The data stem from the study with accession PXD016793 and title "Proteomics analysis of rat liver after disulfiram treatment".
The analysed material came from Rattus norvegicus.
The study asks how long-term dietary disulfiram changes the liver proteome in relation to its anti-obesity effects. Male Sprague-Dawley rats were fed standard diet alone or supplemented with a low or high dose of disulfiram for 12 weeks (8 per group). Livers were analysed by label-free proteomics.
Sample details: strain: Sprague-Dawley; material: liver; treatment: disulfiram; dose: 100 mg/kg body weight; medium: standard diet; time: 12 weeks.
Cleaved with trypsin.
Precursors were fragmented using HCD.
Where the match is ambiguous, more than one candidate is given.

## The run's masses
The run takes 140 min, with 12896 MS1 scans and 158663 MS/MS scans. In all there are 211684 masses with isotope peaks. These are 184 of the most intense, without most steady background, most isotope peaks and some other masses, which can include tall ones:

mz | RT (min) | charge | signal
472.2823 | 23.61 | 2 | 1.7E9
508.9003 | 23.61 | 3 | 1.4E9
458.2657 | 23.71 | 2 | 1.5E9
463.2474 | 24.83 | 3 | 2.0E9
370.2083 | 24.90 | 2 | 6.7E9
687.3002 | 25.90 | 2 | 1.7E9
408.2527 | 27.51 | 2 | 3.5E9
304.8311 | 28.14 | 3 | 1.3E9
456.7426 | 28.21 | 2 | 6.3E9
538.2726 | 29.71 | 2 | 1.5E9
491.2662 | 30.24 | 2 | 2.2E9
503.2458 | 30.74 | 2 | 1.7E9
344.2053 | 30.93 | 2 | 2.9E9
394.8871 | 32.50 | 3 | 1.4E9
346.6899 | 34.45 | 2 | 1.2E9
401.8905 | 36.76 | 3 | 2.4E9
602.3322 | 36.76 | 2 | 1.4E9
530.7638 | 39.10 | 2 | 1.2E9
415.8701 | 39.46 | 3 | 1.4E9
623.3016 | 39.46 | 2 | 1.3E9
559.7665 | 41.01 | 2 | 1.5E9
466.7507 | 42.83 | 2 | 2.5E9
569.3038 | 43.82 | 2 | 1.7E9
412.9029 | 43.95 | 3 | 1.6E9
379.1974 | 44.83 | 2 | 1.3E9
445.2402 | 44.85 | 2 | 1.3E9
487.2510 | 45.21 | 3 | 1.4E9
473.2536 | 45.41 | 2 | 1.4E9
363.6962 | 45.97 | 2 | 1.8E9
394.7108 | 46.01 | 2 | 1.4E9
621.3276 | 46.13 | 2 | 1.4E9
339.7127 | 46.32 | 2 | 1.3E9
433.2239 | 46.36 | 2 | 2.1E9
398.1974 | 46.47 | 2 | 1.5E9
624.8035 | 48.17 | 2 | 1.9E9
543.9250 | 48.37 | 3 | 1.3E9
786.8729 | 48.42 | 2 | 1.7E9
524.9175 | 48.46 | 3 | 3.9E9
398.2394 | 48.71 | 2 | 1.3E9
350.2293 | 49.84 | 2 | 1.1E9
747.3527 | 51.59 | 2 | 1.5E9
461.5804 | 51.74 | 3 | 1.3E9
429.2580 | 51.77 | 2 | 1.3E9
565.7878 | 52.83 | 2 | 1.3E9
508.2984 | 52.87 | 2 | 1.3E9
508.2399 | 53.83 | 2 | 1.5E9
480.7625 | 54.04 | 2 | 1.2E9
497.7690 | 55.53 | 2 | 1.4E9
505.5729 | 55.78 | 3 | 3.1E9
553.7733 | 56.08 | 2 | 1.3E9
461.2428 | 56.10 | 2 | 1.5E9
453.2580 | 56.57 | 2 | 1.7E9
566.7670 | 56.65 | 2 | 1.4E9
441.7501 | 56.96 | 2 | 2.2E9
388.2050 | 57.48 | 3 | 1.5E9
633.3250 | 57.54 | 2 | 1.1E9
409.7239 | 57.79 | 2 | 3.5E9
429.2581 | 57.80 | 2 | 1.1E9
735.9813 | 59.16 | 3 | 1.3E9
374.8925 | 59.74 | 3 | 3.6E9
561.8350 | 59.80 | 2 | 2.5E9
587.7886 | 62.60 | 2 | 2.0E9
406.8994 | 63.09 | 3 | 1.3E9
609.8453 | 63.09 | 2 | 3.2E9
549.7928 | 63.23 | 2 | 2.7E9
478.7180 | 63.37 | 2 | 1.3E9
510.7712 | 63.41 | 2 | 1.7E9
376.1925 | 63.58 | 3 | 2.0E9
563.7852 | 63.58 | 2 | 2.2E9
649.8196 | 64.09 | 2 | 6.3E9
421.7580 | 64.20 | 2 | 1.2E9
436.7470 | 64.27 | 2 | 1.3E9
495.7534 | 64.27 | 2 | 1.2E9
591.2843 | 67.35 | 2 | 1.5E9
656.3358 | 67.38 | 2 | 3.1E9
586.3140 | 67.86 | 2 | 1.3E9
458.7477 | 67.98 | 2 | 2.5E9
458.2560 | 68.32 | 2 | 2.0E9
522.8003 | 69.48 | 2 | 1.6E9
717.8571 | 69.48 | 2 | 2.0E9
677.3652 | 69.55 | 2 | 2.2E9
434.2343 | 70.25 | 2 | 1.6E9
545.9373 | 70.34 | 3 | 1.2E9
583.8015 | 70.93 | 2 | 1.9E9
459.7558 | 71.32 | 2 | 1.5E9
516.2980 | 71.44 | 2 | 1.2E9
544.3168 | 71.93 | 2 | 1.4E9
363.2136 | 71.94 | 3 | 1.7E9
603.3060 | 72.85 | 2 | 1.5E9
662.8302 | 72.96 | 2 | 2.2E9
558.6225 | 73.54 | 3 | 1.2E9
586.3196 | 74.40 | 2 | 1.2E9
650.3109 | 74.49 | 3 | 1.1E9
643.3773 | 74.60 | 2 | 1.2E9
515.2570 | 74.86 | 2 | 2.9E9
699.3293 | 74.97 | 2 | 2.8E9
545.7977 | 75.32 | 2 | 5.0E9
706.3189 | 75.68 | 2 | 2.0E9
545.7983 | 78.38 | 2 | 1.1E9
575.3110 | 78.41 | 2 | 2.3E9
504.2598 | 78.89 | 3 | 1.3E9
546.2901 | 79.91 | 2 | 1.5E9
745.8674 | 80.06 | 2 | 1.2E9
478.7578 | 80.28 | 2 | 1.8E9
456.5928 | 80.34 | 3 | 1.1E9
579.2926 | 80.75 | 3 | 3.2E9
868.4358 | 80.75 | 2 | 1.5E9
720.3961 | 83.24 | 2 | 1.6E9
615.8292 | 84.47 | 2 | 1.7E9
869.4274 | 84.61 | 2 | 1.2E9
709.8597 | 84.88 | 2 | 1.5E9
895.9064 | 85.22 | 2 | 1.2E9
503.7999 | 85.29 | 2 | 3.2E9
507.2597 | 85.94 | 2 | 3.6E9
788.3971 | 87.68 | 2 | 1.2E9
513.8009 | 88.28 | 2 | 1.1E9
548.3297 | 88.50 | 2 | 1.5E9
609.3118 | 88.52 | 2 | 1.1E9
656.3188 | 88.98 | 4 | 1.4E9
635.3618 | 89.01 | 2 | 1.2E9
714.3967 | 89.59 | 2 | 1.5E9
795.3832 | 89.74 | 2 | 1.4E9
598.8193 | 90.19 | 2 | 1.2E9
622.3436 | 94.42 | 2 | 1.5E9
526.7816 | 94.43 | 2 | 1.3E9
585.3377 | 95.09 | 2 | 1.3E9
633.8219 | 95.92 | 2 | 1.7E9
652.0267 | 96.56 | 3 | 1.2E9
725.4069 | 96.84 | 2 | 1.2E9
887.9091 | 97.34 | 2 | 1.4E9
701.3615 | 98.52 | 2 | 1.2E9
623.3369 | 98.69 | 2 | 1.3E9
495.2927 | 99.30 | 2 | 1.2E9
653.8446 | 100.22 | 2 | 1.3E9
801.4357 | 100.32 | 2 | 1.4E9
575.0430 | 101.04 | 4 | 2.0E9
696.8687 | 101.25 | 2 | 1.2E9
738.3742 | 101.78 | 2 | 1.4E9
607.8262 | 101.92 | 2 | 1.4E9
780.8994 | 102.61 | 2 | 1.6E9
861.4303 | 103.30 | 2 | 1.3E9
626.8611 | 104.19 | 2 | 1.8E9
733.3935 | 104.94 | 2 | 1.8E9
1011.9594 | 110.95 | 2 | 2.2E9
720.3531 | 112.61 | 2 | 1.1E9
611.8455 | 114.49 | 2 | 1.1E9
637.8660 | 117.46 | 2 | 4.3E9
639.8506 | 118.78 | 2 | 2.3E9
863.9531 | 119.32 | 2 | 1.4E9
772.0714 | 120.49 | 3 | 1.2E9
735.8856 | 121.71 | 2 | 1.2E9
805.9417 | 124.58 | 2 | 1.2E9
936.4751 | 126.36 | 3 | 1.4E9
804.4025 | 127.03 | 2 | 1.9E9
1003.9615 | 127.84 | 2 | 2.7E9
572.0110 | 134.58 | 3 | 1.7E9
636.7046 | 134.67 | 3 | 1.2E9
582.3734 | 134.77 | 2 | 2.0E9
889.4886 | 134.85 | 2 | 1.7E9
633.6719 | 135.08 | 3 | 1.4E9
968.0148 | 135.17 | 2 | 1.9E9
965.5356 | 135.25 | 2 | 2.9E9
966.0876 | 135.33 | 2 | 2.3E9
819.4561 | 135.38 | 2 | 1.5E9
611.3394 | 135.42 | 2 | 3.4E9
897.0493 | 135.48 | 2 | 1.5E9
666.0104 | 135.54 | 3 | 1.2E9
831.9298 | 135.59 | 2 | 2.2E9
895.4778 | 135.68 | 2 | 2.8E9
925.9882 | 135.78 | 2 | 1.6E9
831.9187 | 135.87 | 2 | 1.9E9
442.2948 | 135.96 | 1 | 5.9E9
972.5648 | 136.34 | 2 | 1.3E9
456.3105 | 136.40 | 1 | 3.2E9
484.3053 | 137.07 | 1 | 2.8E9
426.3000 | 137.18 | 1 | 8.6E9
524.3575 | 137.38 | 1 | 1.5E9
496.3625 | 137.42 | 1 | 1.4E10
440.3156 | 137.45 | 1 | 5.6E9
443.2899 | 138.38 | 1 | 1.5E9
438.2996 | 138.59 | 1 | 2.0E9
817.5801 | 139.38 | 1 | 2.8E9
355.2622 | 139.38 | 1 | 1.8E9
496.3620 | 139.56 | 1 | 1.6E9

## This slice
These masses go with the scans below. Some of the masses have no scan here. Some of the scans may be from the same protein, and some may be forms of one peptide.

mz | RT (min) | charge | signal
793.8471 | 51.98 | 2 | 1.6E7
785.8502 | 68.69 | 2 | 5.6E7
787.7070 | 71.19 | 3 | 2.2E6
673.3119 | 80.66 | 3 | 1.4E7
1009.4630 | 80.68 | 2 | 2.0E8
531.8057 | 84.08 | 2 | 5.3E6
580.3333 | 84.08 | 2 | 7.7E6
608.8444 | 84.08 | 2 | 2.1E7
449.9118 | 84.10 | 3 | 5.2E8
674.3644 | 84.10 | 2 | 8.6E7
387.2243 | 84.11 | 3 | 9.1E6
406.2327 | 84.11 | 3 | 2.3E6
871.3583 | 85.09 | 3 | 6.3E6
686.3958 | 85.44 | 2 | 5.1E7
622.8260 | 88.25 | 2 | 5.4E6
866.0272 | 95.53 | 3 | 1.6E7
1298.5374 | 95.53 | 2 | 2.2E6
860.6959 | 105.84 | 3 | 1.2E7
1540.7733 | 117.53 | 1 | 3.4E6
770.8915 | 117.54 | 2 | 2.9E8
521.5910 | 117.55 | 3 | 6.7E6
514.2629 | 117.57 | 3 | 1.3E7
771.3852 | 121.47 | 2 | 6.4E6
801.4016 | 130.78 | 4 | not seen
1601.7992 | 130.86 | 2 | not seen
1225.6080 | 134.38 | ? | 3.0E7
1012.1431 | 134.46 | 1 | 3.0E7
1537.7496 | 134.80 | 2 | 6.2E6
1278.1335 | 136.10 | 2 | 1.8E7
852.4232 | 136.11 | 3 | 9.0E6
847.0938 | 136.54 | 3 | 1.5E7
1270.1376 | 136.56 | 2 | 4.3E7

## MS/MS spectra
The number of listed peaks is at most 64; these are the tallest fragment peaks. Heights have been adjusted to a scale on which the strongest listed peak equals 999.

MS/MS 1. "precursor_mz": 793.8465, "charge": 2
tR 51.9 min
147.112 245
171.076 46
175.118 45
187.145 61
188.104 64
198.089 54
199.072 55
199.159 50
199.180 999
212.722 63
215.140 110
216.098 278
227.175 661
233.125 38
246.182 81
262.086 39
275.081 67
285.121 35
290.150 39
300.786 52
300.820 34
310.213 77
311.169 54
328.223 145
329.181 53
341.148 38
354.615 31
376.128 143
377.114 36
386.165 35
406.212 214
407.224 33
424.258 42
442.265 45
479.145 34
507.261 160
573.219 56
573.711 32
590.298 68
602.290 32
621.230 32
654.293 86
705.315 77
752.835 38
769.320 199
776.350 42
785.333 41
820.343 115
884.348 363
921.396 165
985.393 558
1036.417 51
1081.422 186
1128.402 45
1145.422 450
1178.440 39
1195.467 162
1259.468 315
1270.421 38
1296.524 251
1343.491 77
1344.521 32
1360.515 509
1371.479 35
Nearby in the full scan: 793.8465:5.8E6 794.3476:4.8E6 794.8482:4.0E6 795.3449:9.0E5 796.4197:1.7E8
Peptide candidates:
1) ILTNC[+57.0215]TDDM[+15.9949]TC[+57.0215]VK | 99%
Protein: 4-trimethylaminobutyraldehyde dehydrogenase (Aldh9a1, Q9JLJ3)
Fragment ions: y1 (147.112); internal LT-28 (187.145); internal TN-28 (188.104); internal TN-18 (198.089); a2 (199.180); internal LT (215.140); internal TN (216.098); b2 (227.175); y2 (246.182); internal C[+57.0215]T (262.086); internal NC[+57.0215] (275.081); b3-18 (310.213); internal LTN-18 (311.169); b3 (328.223); internal LTN (329.181); internal TNC[+57.0215] (376.128); internal C[+57.0215]TD (377.114); y3 (406.212); b4-18 (424.258); b4 (442.265); internal TDDM[+15.9949] (479.145); y4 (507.261); y9^2 (573.219); y5-64 (590.298); b5 (602.290); y10-18^2 (621.230); y5 (654.293); y6 (769.320); precursor-17^2 (785.333); y7 (884.348); y8-64 (921.396); y8 (985.393); y9-64 (1081.422); y9-17 (1128.402); y9 (1145.422); y10-64 (1195.467); y10 (1259.468); y11-64 (1296.524); y11-17 (1343.491); y11 (1360.515)

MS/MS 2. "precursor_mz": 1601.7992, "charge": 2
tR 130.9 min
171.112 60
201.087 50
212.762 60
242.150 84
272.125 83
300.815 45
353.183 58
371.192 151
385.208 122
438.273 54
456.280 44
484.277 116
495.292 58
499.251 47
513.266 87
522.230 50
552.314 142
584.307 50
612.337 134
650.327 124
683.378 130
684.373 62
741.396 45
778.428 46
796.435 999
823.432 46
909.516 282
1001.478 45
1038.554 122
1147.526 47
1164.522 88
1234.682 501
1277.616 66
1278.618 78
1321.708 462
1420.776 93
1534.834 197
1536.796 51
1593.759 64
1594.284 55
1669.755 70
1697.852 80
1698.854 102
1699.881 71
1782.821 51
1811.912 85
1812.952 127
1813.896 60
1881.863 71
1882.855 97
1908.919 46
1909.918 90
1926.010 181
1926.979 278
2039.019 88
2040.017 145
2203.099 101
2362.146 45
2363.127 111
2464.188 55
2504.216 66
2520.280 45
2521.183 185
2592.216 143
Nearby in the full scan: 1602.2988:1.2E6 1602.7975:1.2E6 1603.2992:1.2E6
Peptide candidates:
1) VAAELQAGTC[+57.0215]YINNYNVSPVELPFGGYKK | 99%
Protein: 4-trimethylaminobutyraldehyde dehydrogenase (Aldh9a1, Q9JLJ3)
Fragment ions: b2 (171.112); internal AE (201.087); b3 (242.150); internal AAE (272.125); b4-18 (353.183); b4 (371.192); internal AAEL (385.208); y3 (438.273); a5 (456.280); b5 (484.277); y4 (495.292); y5 (552.314); b6 (612.337); internal PFGGYK (650.327); b7 (683.378); y7 (796.435); b9-18 (823.432); y8 (909.516); b10 (1001.478); y9 (1038.554); b11-17 (1147.526); b11 (1164.522); y11 (1234.682); b12 (1277.616); b12+i (1278.618); y12 (1321.708); y13 (1420.776); y14 (1534.834); b16 (1782.821); y16 (1811.912); b17 (1881.863); b17+i (1882.855); y17-17 (1908.919); y17-17+i (1909.918); y17 (1926.010); y18 (2039.019); y18+i (2040.017); y20 (2362.146); b23 (2504.216)

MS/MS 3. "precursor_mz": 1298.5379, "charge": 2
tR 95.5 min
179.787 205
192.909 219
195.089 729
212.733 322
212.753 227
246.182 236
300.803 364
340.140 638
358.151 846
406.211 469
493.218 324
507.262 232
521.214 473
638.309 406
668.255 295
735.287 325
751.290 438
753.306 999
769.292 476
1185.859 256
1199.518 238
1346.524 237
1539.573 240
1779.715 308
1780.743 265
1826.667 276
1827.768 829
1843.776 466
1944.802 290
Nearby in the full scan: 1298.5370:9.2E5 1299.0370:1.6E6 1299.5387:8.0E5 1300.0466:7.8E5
Compared with scan 1, the neutral mass is about 1009.38 Da heavier. The peaks in common include that scan's y2, y3 and y4.
Peptide candidates:
1) HGYYM[+15.9949]TPC[+57.0215]ILTNC[+57.0215]TDDMTC[+57.0215]VK | 85%
2) HGYYMTPC[+57.0215]ILTNC[+57.0215]TDDM[+15.9949]TC[+57.0215]VK | 15%
Too few site-determining ions to place the modification firmly.
Protein: 4-trimethylaminobutyraldehyde dehydrogenase (Aldh9a1, Q9JLJ3)
Fragment ions (top candidate): b2 (195.089); y2 (246.182); b3-18 (340.140); b3 (358.151); y3 (406.211); a4 (493.218); y4 (507.262); b4 (521.214); y5 (638.309); b5 (668.255); b6-18 (751.290); b6 (769.292); y15 (1827.768); b15 (1843.776)

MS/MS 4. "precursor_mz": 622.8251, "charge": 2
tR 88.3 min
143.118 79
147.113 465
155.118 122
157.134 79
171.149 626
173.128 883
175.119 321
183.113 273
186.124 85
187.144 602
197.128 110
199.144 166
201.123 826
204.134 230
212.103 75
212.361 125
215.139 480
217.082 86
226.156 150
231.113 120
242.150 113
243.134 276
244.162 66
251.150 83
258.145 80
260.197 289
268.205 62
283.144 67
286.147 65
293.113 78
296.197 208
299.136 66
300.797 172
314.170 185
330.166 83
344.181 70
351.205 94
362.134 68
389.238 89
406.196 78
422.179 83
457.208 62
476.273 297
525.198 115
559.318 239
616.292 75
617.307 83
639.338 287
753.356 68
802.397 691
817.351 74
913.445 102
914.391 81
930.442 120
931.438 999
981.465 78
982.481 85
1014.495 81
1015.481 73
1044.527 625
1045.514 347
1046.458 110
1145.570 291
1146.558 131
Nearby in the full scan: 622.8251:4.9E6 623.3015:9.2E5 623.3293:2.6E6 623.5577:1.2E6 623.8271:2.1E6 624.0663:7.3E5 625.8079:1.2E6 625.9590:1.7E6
Peptide candidates:
1) VTIEYYSQ[+0.9840]LK | 99%
Protein: 4-trimethylaminobutyraldehyde dehydrogenase (Aldh9a1, Q9JLJ3)
Fragment ions: y1 (147.113); a2 (173.128); b2-18 (183.113); internal TI-28 (187.144); internal TI-18 (197.128); b2 (201.123); internal TI (215.139); internal SQ[+0.9840] (217.082); internal IE (243.134); y2 (260.197); internal EY (293.113); b3-18 (296.197); internal SQ[+0.9840]L (330.166); internal TIE (344.181); y3 (389.238); internal IEY (406.196); y4 (476.273); y5 (639.338); y6 (802.397); y7 (931.438); y8 (1044.527); y9 (1145.570)

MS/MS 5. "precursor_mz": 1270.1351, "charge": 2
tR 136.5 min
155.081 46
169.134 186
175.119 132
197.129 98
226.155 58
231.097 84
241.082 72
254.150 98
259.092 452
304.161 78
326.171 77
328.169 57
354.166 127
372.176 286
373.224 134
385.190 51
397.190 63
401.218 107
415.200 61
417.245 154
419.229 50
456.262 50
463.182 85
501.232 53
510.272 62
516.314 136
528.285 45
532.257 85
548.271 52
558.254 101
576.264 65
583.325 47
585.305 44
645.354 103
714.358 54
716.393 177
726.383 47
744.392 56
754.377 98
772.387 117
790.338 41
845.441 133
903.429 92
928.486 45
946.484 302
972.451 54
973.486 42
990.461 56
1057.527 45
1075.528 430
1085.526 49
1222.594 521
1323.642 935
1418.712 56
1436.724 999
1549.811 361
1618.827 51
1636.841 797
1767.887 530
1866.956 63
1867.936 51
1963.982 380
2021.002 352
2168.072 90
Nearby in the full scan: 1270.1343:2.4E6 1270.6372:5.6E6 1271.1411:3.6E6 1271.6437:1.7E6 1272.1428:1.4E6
Peptide candidates:
1) EEIFGPVMSILTFETEAEVLER | 99%
Protein: 4-trimethylaminobutyraldehyde dehydrogenase (Aldh9a1, Q9JLJ3)
Fragment ions: internal GP (155.081); internal PV-28 (169.134); y1 (175.119); internal PV (197.129); a2 (231.097); b2-18 (241.082); internal GPV (254.150); b2 (259.092); y2 (304.161); internal PVM (328.169); b3-18 (354.166); b3 (372.176); internal GPVM (385.190); internal FGPV (401.218); internal PVMS (415.200); y3 (417.245); b4-18 (501.232); y4 (516.314); internal PVMSI (528.285); a5 (548.271); b5-18 (558.254); b5 (576.264); y5 (645.354); y6 (716.393); a7 (744.392); b7-18 (754.377); b7 (772.387); y7 (845.441); b8 (903.429); y8 (946.484); b9-18 (972.451); b9 (990.461); y9 (1075.528); b10-18 (1085.526); y10 (1222.594); y11 (1323.642); y12-18 (1418.712); y12 (1436.724); y13 (1549.811); y14-18 (1618.827); y14 (1636.841); y15 (1767.887); y16 (1866.956)

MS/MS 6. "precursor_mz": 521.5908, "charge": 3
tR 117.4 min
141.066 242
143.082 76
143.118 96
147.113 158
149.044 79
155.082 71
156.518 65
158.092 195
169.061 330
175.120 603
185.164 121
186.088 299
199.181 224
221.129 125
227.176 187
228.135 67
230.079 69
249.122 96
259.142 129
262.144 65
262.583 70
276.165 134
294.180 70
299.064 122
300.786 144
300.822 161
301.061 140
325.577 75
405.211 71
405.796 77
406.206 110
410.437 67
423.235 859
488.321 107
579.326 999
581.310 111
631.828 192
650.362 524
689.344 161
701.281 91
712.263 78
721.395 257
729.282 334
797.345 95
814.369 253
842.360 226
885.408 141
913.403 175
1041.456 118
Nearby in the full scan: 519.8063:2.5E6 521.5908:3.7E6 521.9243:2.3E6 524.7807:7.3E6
Peptide candidates: no reliable match

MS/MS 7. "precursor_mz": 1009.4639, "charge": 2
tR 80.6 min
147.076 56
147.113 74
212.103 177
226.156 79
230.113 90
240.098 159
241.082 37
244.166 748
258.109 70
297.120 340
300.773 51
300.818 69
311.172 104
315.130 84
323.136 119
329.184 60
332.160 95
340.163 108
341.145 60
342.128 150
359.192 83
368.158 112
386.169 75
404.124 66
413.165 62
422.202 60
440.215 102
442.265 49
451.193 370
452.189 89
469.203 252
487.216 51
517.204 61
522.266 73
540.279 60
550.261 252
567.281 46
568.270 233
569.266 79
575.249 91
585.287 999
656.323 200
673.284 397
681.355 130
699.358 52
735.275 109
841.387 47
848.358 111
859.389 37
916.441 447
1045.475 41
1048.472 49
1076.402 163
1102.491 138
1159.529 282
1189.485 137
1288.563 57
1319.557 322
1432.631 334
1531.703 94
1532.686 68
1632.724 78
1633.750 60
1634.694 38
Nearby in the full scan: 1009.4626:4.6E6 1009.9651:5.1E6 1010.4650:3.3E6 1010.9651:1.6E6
Peptide candidates:
1) EQGATVLC[+57.0215]GGEPYAPEDPK | 99%
Protein: 4-trimethylaminobutyraldehyde dehydrogenase (Aldh9a1, Q9JLJ3)
Fragment ions: y1 (147.113); y2-18 (226.156); a2 (230.113); b2-18 (240.098); b2-17 (241.082); y2 (244.166); b2 (258.109); b3-18 (297.120); b3 (315.130); internal GATV (329.184); internal PYA (332.160); internal GGEP (341.145); internal PED (342.128); y3 (359.192); b4-18 (368.158); b4 (386.169); internal C[+57.0215]GGE (404.124); internal APED (413.165); b5-18 (469.203); b5 (487.216); y5-18 (567.281); b6-18 (568.270); b6-17 (569.266); y5 (585.287); y6 (656.323); internal PYAPED (673.284); b7-18 (681.355); b7 (699.358); b8-18 (841.387); b8 (859.389); y8 (916.441); y9 (1045.475); b11 (1102.491); y11 (1159.529); y12 (1319.557); y13 (1432.631); y14 (1531.703)

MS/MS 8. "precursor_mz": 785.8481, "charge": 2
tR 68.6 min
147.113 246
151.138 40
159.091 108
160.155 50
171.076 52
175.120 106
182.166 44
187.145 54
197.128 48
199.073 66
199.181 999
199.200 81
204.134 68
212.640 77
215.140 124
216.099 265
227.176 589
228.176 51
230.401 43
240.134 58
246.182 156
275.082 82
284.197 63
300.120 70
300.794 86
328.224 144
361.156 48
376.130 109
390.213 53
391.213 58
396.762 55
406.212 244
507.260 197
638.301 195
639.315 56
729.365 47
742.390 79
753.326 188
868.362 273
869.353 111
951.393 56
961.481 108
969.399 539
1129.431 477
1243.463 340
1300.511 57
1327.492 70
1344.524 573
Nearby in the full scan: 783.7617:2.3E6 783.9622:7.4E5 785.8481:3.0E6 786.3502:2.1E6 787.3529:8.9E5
Compared with scan 1, this peptide measures about 16.00 Da lighter. Recurring here: scan 1's b2, b3, y1, y2, y3 and y4. Moved by the same mass: scan 1's y5 to 638.301, y6 to 753.326, y7 to 868.362, y8 to 969.399, y9 to 1129.431.
Peptide candidates:
1) ILTNC[+57.0215]TDDMTC[+57.0215]VK | 99%
Protein: 4-trimethylaminobutyraldehyde dehydrogenase (Aldh9a1, Q9JLJ3)
Fragment ions: y1 (147.113); internal LT-28 (187.145); internal LT-18 (197.128); a2 (199.181); internal LT (215.140); internal TN (216.099); b2 (227.176); y2 (246.182); internal NC[+57.0215] (275.082); b3 (328.224); internal TC[+57.0215]V (361.156); internal TNC[+57.0215] (376.130); y3 (406.212); y4 (507.260); y5 (638.301); y6 (753.326); y7 (868.362); y8-18 (951.393); y8 (969.399); y9 (1129.431); y11-17 (1327.492); y11 (1344.524)

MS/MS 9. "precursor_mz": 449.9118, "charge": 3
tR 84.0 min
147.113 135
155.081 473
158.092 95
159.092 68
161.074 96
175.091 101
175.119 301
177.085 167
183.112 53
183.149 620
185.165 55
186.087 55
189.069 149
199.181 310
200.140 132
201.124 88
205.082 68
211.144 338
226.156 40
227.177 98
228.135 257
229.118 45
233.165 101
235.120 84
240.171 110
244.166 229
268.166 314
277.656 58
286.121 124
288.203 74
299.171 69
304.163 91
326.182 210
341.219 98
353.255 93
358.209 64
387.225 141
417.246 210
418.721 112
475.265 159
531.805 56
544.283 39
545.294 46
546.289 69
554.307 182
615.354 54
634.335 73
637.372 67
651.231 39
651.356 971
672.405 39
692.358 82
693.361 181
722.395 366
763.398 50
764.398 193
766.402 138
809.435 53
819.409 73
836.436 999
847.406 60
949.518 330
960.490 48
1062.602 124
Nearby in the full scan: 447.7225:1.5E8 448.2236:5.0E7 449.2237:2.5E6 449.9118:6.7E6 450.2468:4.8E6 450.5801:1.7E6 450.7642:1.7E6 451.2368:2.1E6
Peptide candidates:
1) MGPLINAPHLER | 99%
Protein: 4-trimethylaminobutyraldehyde dehydrogenase (Aldh9a1, Q9JLJ3)
Fragment ions: internal GP (155.081); y1-17 (158.092); a2 (161.074); y1 (175.119); internal PL-28 (183.149); internal NA (186.087); b2 (189.069); internal LI-28 (199.181); internal IN-28 (200.140); internal PL (211.144); internal LI (227.177); internal IN (228.135); internal PH (235.120); internal GPL (268.166); y4^2 (277.656); b3 (286.121); internal INA (299.171); y2 (304.163); y5^2 (326.182); internal LIN (341.219); y10^3 (387.225); y3 (417.246); y7^2 (418.721); y8^2 (475.265); y9^2 (531.805); y4 (554.307); y5-17 (634.335); y5 (651.356); y6 (722.395); y7-17 (819.409); y7 (836.436); y8 (949.518); y9 (1062.602)

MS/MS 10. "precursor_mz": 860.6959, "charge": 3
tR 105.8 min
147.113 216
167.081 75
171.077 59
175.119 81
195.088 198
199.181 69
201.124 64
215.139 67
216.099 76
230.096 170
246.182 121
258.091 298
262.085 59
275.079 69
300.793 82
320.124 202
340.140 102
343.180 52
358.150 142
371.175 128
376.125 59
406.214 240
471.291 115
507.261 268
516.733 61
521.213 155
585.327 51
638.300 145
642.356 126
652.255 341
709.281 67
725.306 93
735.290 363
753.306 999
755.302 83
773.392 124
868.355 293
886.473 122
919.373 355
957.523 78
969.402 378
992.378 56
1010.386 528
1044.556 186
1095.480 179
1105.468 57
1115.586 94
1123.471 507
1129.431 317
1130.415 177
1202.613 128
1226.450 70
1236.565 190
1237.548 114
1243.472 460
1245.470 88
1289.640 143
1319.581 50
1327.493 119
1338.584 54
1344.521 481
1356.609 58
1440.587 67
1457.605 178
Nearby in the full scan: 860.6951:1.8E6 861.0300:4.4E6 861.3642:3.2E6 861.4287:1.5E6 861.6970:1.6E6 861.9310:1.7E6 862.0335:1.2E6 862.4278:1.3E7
Against scan 3, this peptide measures about 16.00 Da lighter. The peaks in common include scan 3's b2, b3, b4, y2, y3, y4 and y5. Moved by the same mass: scan 3's b5 to 652.255, b6 to 753.306.
Peptide candidates:
1) HGYYMTPC[+57.0215]ILTNC[+57.0215]TDDMTC[+57.0215]VK | 99%
Protein: 4-trimethylaminobutyraldehyde dehydrogenase (Aldh9a1, Q9JLJ3)
Fragment ions: y1 (147.113); b2 (195.088); internal LT (215.139); internal TN (216.099); internal PC[+57.0215]-28 (230.096); y2 (246.182); internal PC[+57.0215] (258.091); internal C[+57.0215]T (262.085); internal NC[+57.0215] (275.079); b3-18 (340.140); b3 (358.150); internal PC[+57.0215]I (371.175); internal TNC[+57.0215] (376.125); y3 (406.214); y4 (507.261); b4 (521.213); y5 (638.300); b5 (652.255); a6 (725.306); b6-18 (735.290); b6 (753.306); y7 (868.355); y8 (969.402); b8-18 (992.378); b8 (1010.386); a9 (1095.480); b9-18 (1105.468); b9 (1123.471); y9 (1129.431); y10-17 (1226.450); b10 (1236.565); y10 (1243.472); b11-18 (1319.581); y11-17 (1327.493); y11 (1344.521); y12-17 (1440.587); y12 (1457.605)

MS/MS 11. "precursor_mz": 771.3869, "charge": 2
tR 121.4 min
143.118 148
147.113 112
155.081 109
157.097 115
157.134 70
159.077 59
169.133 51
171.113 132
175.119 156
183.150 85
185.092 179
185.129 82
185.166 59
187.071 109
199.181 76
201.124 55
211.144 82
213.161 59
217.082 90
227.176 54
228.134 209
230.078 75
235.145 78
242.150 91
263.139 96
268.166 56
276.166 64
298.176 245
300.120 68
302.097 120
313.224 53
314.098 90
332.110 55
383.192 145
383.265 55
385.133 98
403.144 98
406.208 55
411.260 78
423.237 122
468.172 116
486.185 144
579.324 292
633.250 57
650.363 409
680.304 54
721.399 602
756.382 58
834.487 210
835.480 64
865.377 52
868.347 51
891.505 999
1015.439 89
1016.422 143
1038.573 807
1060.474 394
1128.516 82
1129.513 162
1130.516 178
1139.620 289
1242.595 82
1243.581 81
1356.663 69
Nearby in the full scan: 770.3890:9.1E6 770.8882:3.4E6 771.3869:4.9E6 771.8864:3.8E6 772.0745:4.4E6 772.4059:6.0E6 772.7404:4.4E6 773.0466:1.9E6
Peptide candidates:
1) AN[+0.9840]DTTFGLAAGVFTR | 98%
Protein: 4-trimethylaminobutyraldehyde dehydrogenase (Aldh9a1, Q9JLJ3)
Fragment ions: internal GL-28 (143.118); internal GV (157.097); internal LA-28 (157.134); a2 (159.077); internal GL (171.113); y1 (175.119); internal LA (185.129); b2 (187.071); internal DT (217.082); internal AGV (228.134); internal GLA (242.150); y2 (276.166); b3 (302.097); internal N[+0.9840]DT-18 (314.098); internal N[+0.9840]DT (332.110); b4-18 (385.133); b4 (403.144); y3-17 (406.208); y3 (423.237); b5-18 (486.185); y5 (579.324); b6-18 (633.250); y6 (650.363); y7 (721.399); y8 (834.487); y9 (891.505); y10 (1038.573); y11 (1139.620)

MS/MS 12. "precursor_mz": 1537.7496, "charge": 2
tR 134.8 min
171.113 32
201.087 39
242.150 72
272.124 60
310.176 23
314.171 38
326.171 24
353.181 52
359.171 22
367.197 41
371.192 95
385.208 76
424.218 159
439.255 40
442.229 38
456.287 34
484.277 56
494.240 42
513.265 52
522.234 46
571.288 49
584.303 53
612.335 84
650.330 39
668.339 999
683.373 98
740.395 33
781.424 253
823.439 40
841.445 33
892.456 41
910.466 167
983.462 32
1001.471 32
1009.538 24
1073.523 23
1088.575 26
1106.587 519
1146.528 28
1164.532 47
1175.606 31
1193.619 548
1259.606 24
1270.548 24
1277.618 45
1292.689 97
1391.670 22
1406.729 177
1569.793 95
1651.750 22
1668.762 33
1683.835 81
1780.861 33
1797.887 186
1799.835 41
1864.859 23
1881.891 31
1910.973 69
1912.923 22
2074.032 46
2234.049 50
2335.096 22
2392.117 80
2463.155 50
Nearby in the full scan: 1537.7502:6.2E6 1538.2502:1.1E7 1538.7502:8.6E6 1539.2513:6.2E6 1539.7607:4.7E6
Compared with scan 2, this peptide measures about 128.10 Da lighter. Shared peaks include that scan's b4, b5, b6, b7, b10, b11, b12 and b17. Moved by the same mass: scan 2's y3 to 310.176 (y2 here), y4 to 367.197 (y3 here), y5 to 424.218 (y4 here), y7 to 668.339 (y6 here), y8 to 781.424 (y7 here).
Peptide candidates:
1) VAAELQAGTC[+57.0215]YINNYNVSPVELPFGGYK | 99%
Protein: 4-trimethylaminobutyraldehyde dehydrogenase (Aldh9a1, Q9JLJ3)
Fragment ions: b2 (171.113); internal AE (201.087); b3 (242.150); internal AAE (272.124); y2 (310.176); internal AEL (314.171); internal PVE (326.171); b4-18 (353.181); internal PFGG (359.171); y3 (367.197); b4 (371.192); internal AAEL (385.208); y4 (424.218); internal PVEL (439.255); internal AELQ (442.229); b5 (484.277); internal PFGGY (522.234); y5 (571.288); b6 (612.335); y6 (668.339); b7 (683.373); b8 (740.395); y7 (781.424); b9 (841.445); y8-18 (892.456); y8 (910.466); b10-18 (983.462); b10 (1001.471); y9 (1009.538); y10-18 (1088.575); y10 (1106.587); b11-18 (1146.528); b11 (1164.532); y11-18 (1175.606); y11 (1193.619); b12-18 (1259.606); b12 (1277.618); y12 (1292.689); b13 (1391.670); y13 (1406.729); y14 (1569.793); b15-17 (1651.750); b15 (1668.762); y15 (1683.835); y16-17 (1780.861); y16 (1797.887); b17-17 (1864.859); b17 (1881.891); y17 (1910.973); y18 (2074.032); y19 (2234.049); y20 (2335.096); y21 (2392.117); y22 (2463.155)

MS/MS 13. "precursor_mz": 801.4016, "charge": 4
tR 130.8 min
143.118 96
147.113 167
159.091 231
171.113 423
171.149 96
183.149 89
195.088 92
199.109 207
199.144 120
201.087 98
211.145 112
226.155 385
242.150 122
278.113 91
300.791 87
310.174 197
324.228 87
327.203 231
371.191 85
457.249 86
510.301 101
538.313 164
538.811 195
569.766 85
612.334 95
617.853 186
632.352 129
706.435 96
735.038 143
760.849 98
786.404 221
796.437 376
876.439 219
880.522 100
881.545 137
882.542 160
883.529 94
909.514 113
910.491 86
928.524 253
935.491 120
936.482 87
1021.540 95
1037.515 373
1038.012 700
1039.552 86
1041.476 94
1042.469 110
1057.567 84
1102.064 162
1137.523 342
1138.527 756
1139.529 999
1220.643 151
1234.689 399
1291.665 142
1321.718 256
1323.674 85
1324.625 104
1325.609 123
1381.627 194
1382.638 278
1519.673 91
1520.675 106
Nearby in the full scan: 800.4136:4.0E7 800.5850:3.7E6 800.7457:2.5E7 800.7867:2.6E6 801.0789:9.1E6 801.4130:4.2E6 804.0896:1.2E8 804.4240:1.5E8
Same neutral mass as scan 2, in a different charge state and at about the same time. Recurring here: scan 2's b2, b3, b4, b6, y7, y8, y11 and y12.
Peptide candidates:
1) VAAELQAGTC[+57.0215]YINNYNVSPVELPFGGYKK | 90%
Protein: 4-trimethylaminobutyraldehyde dehydrogenase (Aldh9a1, Q9JLJ3)
Fragment ions: a2 (143.118); y1 (147.113); b2 (171.113); b3 (242.150); b4 (371.191); b6 (612.334); y11^2 (617.853); y7 (796.437); y8 (909.514); y9-17 (1021.540); y11 (1234.689); y12 (1321.718)

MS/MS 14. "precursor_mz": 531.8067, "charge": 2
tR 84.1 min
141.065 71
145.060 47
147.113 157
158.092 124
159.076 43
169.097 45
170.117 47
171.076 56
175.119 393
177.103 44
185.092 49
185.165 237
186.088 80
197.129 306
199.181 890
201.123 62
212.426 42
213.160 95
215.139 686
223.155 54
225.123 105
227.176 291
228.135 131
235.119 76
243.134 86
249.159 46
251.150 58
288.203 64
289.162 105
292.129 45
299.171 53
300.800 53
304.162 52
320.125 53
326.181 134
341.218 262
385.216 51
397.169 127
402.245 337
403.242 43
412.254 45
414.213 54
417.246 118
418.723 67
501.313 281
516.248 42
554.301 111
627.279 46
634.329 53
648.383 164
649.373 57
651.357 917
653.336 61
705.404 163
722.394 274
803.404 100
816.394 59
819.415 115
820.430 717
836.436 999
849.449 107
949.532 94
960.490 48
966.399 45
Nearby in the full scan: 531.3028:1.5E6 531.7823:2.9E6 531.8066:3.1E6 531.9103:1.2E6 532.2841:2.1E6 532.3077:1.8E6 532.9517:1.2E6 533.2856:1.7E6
Compared with scan 9, the neutral mass is about 285.11 Da lighter. The two peak together, so the shorter may have broken off the longer in the ion source. The peaks in common include scan 9's y2, y3, y4, y5, y5^2, y6, y7 and y7^2.
Peptide candidates:
1) LINAPHLER | 99%
Protein: 4-trimethylaminobutyraldehyde dehydrogenase (Aldh9a1, Q9JLJ3)
Fragment ions: y1-17 (158.092); internal AP (169.097); y1 (175.119); internal NA (186.088); a2 (199.181); internal LE-28 (215.139); internal HL-28 (223.155); internal LE-18 (225.123); b2 (227.176); internal IN (228.135); internal PH (235.119); internal LE (243.134); internal HL (251.150); internal INA (299.171); y2 (304.162); y5^2 (326.181); b3 (341.218); b4 (412.254); y3 (417.246); y7^2 (418.723); y4 (554.301); y5-17 (634.329); y5 (651.357); y6 (722.394); y7-17 (819.415); y7 (836.436)

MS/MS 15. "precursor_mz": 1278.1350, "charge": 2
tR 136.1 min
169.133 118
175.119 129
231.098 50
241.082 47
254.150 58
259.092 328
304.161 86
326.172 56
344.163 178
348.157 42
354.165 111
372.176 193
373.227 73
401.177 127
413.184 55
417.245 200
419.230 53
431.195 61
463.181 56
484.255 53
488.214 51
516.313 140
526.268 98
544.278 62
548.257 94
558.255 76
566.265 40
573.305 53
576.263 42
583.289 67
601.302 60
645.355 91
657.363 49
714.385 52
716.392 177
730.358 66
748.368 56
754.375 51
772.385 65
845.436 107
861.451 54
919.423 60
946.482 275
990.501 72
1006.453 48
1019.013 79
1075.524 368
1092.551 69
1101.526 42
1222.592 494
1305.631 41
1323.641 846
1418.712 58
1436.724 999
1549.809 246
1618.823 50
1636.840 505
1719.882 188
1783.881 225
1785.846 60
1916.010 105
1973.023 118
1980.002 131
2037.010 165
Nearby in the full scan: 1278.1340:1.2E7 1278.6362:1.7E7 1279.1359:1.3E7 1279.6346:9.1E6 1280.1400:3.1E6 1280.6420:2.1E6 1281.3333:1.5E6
Compared with scan 5, the neutral mass is about 16.00 Da heavier. Shared peaks include scan 5's y7, y8, y9, y10, y11, y12, y13 and y14. Moved by the same mass: scan 5's b8 to 919.423, b9 to 1006.453, y15 to 1783.881.
Peptide candidates:
1) EEIFGPVM[+15.9949]SILTFETEAEVLER | 99%
Protein: 4-trimethylaminobutyraldehyde dehydrogenase (Aldh9a1, Q9JLJ3)
Fragment ions: y1 (175.119); a2 (231.098); b2-18 (241.082); internal GPV (254.150); b2 (259.092); y2 (304.161); internal PVM[+15.9949] (344.163); internal M[+15.9949]SI (348.157); b3-18 (354.165); b3 (372.176); y3 (417.245); internal PVM[+15.9949]S (431.195); y4 (516.313); internal PVM[+15.9949]SI (544.278); b5-18 (558.255); b5 (576.263); y5 (645.355); internal PVM[+15.9949]SIL (657.363); y6 (716.392); b7-18 (754.375); b7 (772.385); y7 (845.436); b8 (919.423); y8 (946.482); y17^2 (990.501); b9 (1006.453); y18^2 (1019.013); y9 (1075.524); y19^2 (1092.551); b10-18 (1101.526); y10 (1222.592); y11-18 (1305.631); y11 (1323.641); y12-18 (1418.712); y12 (1436.724); y13 (1549.809); y14-18 (1618.823); y14 (1636.840); y15-64 (1719.882); y15 (1783.881); y17-64 (1916.010); y18-64 (1973.023); y17 (1980.002); y18 (2037.010)

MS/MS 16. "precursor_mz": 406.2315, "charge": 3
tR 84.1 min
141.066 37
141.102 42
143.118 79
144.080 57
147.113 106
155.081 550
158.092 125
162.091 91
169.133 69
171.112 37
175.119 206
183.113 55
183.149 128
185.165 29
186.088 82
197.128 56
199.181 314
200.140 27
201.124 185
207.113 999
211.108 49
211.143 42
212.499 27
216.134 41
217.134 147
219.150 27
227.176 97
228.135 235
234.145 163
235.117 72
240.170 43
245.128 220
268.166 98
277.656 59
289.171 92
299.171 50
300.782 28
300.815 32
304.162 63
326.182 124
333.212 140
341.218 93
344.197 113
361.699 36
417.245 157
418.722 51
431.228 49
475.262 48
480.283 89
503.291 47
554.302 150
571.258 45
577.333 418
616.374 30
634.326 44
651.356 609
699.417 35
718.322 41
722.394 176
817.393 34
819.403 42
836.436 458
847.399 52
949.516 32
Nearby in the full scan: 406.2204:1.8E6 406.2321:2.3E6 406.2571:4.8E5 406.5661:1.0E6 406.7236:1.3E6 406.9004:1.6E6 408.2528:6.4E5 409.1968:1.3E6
Relative to scan 9, the neutral mass is about 131.04 Da lighter. The two peak together, so the shorter may have broken off the longer in the ion source. The peaks in common include scan 9's y4^2, y5, y5^2, y6, y7, y7^2, y8 and y8^2. Moved by the same mass: that scan's b3 to 155.081 (b2 here).
Peptide candidates:
1) GPLINAPHLER | 99%
Protein: 4-trimethylaminobutyraldehyde dehydrogenase (Aldh9a1, Q9JLJ3)
Fragment ions: b2 (155.081); y1-17 (158.092); y1 (175.119); a3 (240.170); b3 (268.166); y4^2 (277.656); internal INA (299.171); y2 (304.162); y5^2 (326.182); internal LIN (341.218); y6^2 (361.699); y3 (417.245); y7^2 (418.722); y8^2 (475.262); y4 (554.302); y5-17 (634.326); y5 (651.356); y6 (722.394); y7-17 (819.403); y7 (836.436); y8 (949.516)

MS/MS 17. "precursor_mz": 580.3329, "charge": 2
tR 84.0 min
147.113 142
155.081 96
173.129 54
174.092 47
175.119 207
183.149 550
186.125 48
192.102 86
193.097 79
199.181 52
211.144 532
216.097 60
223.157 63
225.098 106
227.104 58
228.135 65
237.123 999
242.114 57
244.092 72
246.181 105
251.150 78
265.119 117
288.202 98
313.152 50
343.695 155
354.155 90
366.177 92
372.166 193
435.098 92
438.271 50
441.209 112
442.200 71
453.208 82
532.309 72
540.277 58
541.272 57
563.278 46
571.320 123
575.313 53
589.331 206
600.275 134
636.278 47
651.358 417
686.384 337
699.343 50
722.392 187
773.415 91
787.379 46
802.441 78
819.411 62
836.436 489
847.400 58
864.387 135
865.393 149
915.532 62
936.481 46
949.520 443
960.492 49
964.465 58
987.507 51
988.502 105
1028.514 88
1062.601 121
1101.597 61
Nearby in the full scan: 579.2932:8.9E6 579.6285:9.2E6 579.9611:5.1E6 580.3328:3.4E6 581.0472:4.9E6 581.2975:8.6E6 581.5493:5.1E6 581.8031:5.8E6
Compared with scan 16, the neutral mass is about 57.02 Da lighter. The two peak together, so the shorter may have broken off the longer in the ion source. Shared peaks include that scan's y1, y5, y6, y7 and y8. Moved by the same mass: scan 16's b3 to 211.144 (b2 here).
Peptide candidates:
1) PLINAPHLER | 99%
Protein: 4-trimethylaminobutyraldehyde dehydrogenase (Aldh9a1, Q9JLJ3)
Fragment ions: y1 (175.119); a2 (183.149); b2 (211.144); b4 (438.271); b6-17 (589.331); y5 (651.358); y6 (722.392); y7-17 (819.411); y7 (836.436); y8 (949.520); y9 (1062.601)

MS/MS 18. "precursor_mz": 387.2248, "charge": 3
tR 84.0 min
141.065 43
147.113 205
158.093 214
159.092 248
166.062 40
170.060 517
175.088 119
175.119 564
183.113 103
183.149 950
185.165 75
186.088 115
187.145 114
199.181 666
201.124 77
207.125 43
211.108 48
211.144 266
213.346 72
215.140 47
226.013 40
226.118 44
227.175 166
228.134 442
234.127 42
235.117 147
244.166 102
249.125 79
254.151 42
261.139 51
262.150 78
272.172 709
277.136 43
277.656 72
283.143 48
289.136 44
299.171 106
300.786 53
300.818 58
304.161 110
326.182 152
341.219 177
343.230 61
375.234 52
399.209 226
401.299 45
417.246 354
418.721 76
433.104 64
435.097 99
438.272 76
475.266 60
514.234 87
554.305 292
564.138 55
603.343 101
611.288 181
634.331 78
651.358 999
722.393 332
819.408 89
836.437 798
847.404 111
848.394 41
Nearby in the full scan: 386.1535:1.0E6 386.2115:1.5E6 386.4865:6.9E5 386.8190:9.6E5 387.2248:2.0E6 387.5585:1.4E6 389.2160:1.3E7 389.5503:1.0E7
The same neutral mass as scan 17, in a different charge state and at about the same time. Recurring here: scan 17's b2, b4, y1, y5, y6 and y7.
Peptide candidates:
1) PLINAPHLER | 99%
Protein: 4-trimethylaminobutyraldehyde dehydrogenase (Aldh9a1, Q9JLJ3)
Fragment ions: y1-17 (158.093); y1 (175.119); a2 (183.149); internal NA (186.088); internal LI-28 (199.181); internal PH-28 (207.125); b2 (211.144); internal LI (227.175); internal IN (228.134); internal PH (235.117); y4^2 (277.656); internal INA (299.171); y2 (304.161); y5^2 (326.182); internal LIN (341.219); y3 (417.246); y7^2 (418.721); b4 (438.272); y8^2 (475.266); y4 (554.305); y5-17 (634.331); y5 (651.358); y6 (722.393); y7-17 (819.408); y7 (836.437)

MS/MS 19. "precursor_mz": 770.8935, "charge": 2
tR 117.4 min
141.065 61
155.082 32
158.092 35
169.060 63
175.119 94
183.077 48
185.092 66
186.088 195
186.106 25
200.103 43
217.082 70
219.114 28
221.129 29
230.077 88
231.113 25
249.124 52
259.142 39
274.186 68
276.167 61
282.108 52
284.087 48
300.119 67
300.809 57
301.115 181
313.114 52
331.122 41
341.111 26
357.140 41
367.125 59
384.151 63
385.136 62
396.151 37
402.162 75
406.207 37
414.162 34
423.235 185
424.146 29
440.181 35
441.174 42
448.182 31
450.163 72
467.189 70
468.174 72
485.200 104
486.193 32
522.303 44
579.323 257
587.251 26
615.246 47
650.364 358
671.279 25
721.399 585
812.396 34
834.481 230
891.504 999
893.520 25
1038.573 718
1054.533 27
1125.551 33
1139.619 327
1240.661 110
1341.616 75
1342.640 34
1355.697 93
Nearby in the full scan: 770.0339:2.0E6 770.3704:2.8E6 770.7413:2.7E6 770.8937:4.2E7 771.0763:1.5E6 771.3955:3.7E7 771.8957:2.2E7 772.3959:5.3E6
Compared with scan 11, the neutral mass is about 0.99 Da lighter. Recurring here: that scan's y3, y5, y6, y7, y8, y9, y10 and y11. Moved by the same mass: scan 11's b2 to 186.088, b3 to 301.115, b4 to 402.162.
Peptide candidates:
1) ANDTTFGLAAGVFTR | 99%
Protein: 4-trimethylaminobutyraldehyde dehydrogenase (Aldh9a1, Q9JLJ3)
Fragment ions: a2 (158.092); b2-17 (169.060); y1 (175.119); b2 (186.088); internal AAG (200.103); internal DT (217.082); internal TF-28 (221.129); internal ND (230.077); internal TF-18 (231.113); internal TF (249.124); y2-17 (259.142); y2 (276.167); b3-17 (284.087); b3 (301.115); internal NDT-18 (313.114); internal NDT (331.122); b4-18 (384.151); b4-17 (385.136); b4 (402.162); y3-17 (406.207); y3 (423.235); b5-18 (485.200); y4 (522.303); y5 (579.323); y6 (650.364); y7 (721.399); y8 (834.481); y9 (891.504); y10 (1038.573); y11 (1139.619); y12 (1240.661); y13 (1355.697)

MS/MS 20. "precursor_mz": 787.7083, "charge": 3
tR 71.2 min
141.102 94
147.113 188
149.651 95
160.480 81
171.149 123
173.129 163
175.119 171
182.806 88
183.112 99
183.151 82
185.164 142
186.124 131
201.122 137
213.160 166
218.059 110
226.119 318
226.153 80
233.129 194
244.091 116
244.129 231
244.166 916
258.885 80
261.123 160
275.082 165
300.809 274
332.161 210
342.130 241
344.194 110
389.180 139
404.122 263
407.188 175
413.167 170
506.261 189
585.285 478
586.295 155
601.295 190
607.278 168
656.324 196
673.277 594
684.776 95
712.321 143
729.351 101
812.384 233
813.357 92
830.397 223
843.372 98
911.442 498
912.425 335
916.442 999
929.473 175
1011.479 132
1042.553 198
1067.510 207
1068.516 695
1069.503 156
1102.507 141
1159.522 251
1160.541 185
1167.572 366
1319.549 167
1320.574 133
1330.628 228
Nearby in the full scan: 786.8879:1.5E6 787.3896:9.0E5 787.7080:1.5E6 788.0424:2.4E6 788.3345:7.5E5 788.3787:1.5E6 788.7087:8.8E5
Against scan 7, the neutral mass is about 343.19 Da heavier. The peaks in common include that scan's y1, y2, y5, y6, y8, y11 and y12. Shifted by that mass: that scan's b2 to 601.295 (b5 here), b4 to 729.351 (b7 here), b5 to 830.397 (b8 here), b7 to 1042.553 (b10 here).
Peptide candidates:
1) SAK[+57.0215]EQGATVLC[+57.0215]GGEPYAPEDPK | 55%
2) [+57.0215]-SAKEQGATVLC[+57.0215]GGEPYAPEDPK | 20%
Too few site-determining ions to place the modification firmly.
Protein: 4-trimethylaminobutyraldehyde dehydrogenase (Aldh9a1, Q9JLJ3), if the peptide is right
Fragment ions (top candidate): y1 (147.113); internal TV-28 (173.129); internal TV-18 (183.112); internal VL-28 (185.164); internal TV (201.122); internal VL (213.160); internal C[+57.0215]G (218.059); y2-18 (226.153); internal PY-28 (233.129); internal GGE (244.091); y2 (244.166); internal PY (261.123); internal C[+57.0215]GG (275.082); internal PYA (332.161); internal PED (342.130); b3 (344.194); internal C[+57.0215]GGE (404.122); b8-17^2 (407.188); internal APED (413.167); y5 (585.285); b5 (601.295); y6 (656.324); b7-17 (712.321); b7 (729.351); b8-18 (812.384); b8 (830.397); y8 (916.442); b9 (929.473); b10 (1042.553); y10 (1102.507); y11 (1159.522); y12 (1319.549)

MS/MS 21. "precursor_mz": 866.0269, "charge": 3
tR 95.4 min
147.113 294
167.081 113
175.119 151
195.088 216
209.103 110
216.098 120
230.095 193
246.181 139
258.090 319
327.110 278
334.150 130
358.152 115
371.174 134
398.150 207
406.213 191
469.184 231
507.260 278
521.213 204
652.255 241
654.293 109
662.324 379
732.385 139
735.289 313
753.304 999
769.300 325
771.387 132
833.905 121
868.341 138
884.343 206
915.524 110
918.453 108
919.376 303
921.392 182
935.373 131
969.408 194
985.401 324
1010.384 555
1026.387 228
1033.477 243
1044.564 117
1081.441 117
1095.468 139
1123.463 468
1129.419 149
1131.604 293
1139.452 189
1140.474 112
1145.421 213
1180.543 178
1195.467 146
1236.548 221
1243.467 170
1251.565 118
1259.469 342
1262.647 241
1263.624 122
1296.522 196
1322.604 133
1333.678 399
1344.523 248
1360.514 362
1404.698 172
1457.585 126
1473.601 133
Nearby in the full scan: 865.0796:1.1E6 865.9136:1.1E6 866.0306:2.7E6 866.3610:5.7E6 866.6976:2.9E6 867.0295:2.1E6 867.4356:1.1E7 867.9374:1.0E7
The same neutral mass as scan 3, in a different charge state and at about the same time. A modification may sit on another residue here, which would move the fragments between the two sites. The peaks in common include scan 3's b2, b3, b4, y2, y3 and y4.
Peptide candidates:
1) HGYYMTPC[+57.0215]ILTNC[+57.0215]TDDM[+15.9949]TC[+57.0215]VK | 99%
Protein: 4-trimethylaminobutyraldehyde dehydrogenase (Aldh9a1, Q9JLJ3)
Fragment ions: y1 (147.113); b2 (195.088); internal TN (216.098); internal PC[+57.0215]-28 (230.095); y2 (246.181); internal PC[+57.0215] (258.090); b3 (358.152); internal PC[+57.0215]I (371.174); y3 (406.213); y4 (507.260); b4 (521.213); b5 (652.255); y5 (654.293); b6-18 (735.289); b6 (753.304); y7 (884.343); y8-64 (921.392); y8 (985.401); b8 (1010.384); a9 (1095.468); b9 (1123.463); y9 (1145.421); y10-64 (1195.467); b10 (1236.548); y10 (1259.469); y11-64 (1296.522); y11 (1360.514); y12 (1473.601)

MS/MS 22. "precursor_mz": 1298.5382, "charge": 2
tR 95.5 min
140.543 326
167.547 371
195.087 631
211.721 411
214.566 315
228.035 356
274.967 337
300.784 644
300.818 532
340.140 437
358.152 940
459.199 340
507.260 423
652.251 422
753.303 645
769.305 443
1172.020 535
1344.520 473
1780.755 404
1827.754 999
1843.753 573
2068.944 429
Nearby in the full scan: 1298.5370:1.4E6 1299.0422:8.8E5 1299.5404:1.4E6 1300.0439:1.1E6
Same precursor as scan 3 and at about the same time. A modification may sit on another residue here, which would move the fragments between the two sites. Shared peaks include that scan's b2, b3 and y4.
Peptide candidates:
1) HGYYMTPC[+57.0215]ILTNC[+57.0215]TDDM[+15.9949]TC[+57.0215]VK | 70%
2) HGYYM[+15.9949]TPC[+57.0215]ILTNC[+57.0215]TDDMTC[+57.0215]VK | 20%
Too few site-determining ions to place the modification firmly.
Protein: 4-trimethylaminobutyraldehyde dehydrogenase (Aldh9a1, Q9JLJ3)
Fragment ions (top candidate): b2 (195.087); b3-18 (340.140); b3 (358.152); y4 (507.260); b5 (652.251); b6 (753.303); b15 (1827.754); y15 (1843.753)

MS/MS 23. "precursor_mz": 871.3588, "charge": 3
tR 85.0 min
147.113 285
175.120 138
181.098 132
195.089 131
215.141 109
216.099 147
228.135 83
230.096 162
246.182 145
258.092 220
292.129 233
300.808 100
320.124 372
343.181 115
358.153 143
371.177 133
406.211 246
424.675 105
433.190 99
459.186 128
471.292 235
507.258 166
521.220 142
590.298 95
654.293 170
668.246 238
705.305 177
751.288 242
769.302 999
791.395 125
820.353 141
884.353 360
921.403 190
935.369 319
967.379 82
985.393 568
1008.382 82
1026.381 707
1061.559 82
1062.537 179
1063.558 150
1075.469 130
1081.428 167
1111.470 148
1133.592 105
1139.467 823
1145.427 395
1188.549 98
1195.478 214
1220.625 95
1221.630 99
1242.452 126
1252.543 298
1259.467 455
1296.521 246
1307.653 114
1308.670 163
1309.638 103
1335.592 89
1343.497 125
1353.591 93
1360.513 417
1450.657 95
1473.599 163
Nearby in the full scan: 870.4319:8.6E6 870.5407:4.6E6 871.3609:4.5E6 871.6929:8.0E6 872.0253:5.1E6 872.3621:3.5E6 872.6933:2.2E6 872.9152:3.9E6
Against scan 3, this peptide measures about 15.99 Da heavier. The peaks in common include that scan's b2, b3, b4, b5, b6, y2, y3 and y4. Shifted by that mass: that scan's y5 to 654.293.
Peptide candidates:
1) HGYYM[+15.9949]TPC[+57.0215]ILTNC[+57.0215]TDDM[+15.9949]TC[+57.0215]VK | 99%
Protein: 4-trimethylaminobutyraldehyde dehydrogenase (Aldh9a1, Q9JLJ3)
Fragment ions: y1 (147.113); b2 (195.089); internal LT (215.141); internal TN (216.099); internal PC[+57.0215]-28 (230.096); y2 (246.182); internal PC[+57.0215] (258.092); b3 (358.153); internal PC[+57.0215]I (371.177); y3 (406.211); b7-18^2 (424.675); y4 (507.258); b4 (521.220); y5-64 (590.298); y5 (654.293); b5 (668.246); b6-18 (751.288); b6 (769.302); y7-64 (820.353); y7 (884.353); y8-64 (921.403); y8-18 (967.379); y8 (985.393); b8-18 (1008.382); b8 (1026.381); b9-64 (1075.469); y9-64 (1081.428); a9 (1111.470); b9 (1139.467); y9 (1145.427); b10-64 (1188.549); y10-64 (1195.478); y10-17 (1242.452); b10 (1252.543); y10 (1259.467); y11-64 (1296.521); b11-18 (1335.592); y11-17 (1343.497); b11 (1353.591); y11 (1360.513); y12 (1473.599)

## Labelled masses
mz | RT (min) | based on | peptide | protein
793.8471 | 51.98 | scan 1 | ILTNC[+57.0215]TDDM[+15.9949]TC[+57.0215]VK | Aldh9a1
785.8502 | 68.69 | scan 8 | ILTNC[+57.0215]TDDMTC[+57.0215]VK | Aldh9a1
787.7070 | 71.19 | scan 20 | SAK[+57.0215]EQGATVLC[+57.0215]GGEPYAPEDPK (uncertain) | Aldh9a1, if the peptide is right
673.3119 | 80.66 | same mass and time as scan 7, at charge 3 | EQGATVLC[+57.0215]GGEPYAPEDPK | Aldh9a1
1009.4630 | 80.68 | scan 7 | EQGATVLC[+57.0215]GGEPYAPEDPK | Aldh9a1
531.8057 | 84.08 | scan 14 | LINAPHLER | Aldh9a1
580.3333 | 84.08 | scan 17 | PLINAPHLER | Aldh9a1
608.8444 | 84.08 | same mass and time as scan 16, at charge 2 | GPLINAPHLER | Aldh9a1
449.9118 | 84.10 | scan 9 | MGPLINAPHLER | Aldh9a1
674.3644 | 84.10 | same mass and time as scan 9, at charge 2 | MGPLINAPHLER | Aldh9a1
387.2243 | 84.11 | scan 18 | PLINAPHLER | Aldh9a1
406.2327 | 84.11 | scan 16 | GPLINAPHLER | Aldh9a1
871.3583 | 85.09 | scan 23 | HGYYM[+15.9949]TPC[+57.0215]ILTNC[+57.0215]TDDM[+15.9949]TC[+57.0215]VK | Aldh9a1
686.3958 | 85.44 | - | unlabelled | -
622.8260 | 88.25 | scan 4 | VTIEYYSQ[+0.9840]LK | Aldh9a1
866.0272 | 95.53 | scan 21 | HGYYMTPC[+57.0215]ILTNC[+57.0215]TDDM[+15.9949]TC[+57.0215]VK | Aldh9a1
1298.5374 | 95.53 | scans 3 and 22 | HGYYM[+15.9949]TPC[+57.0215]ILTNC[+57.0215]TDDMTC[+57.0215]VK (site uncertain) | Aldh9a1
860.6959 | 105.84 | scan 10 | HGYYMTPC[+57.0215]ILTNC[+57.0215]TDDMTC[+57.0215]VK | Aldh9a1
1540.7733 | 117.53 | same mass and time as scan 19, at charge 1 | ANDTTFGLAAGVFTR | Aldh9a1
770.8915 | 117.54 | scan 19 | ANDTTFGLAAGVFTR | Aldh9a1
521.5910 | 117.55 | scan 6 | unlabelled | -
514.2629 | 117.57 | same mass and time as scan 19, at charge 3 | ANDTTFGLAAGVFTR | Aldh9a1
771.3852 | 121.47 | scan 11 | AN[+0.9840]DTTFGLAAGVFTR | Aldh9a1
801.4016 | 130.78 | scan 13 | VAAELQAGTC[+57.0215]YINNYNVSPVELPFGGYKK | Aldh9a1
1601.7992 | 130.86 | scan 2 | VAAELQAGTC[+57.0215]YINNYNVSPVELPFGGYKK | Aldh9a1
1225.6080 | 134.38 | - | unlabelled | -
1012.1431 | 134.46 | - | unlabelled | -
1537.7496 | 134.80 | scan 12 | VAAELQAGTC[+57.0215]YINNYNVSPVELPFGGYK | Aldh9a1
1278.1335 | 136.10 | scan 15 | EEIFGPVM[+15.9949]SILTFETEAEVLER | Aldh9a1
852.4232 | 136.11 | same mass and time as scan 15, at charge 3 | EEIFGPVM[+15.9949]SILTFETEAEVLER | Aldh9a1
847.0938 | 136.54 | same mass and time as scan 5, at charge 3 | EEIFGPVMSILTFETEAEVLER | Aldh9a1
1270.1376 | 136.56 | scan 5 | EEIFGPVMSILTFETEAEVLER | Aldh9a1

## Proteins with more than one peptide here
- Scans 1, 2, 3, 4, 5, 7, 8, 9, 10, 11, 12, 13, 14, 15, 16, 17, 18, 19, 21, 22 and 23: 12 peptides of 4-trimethylaminobutyraldehyde dehydrogenase (Aldh9a1, Q9JLJ3). These scans cover residues 327-338, 348-366, 369-426, 434-462 and 472-481 of its 494 residues. Scan 20 may belong here too.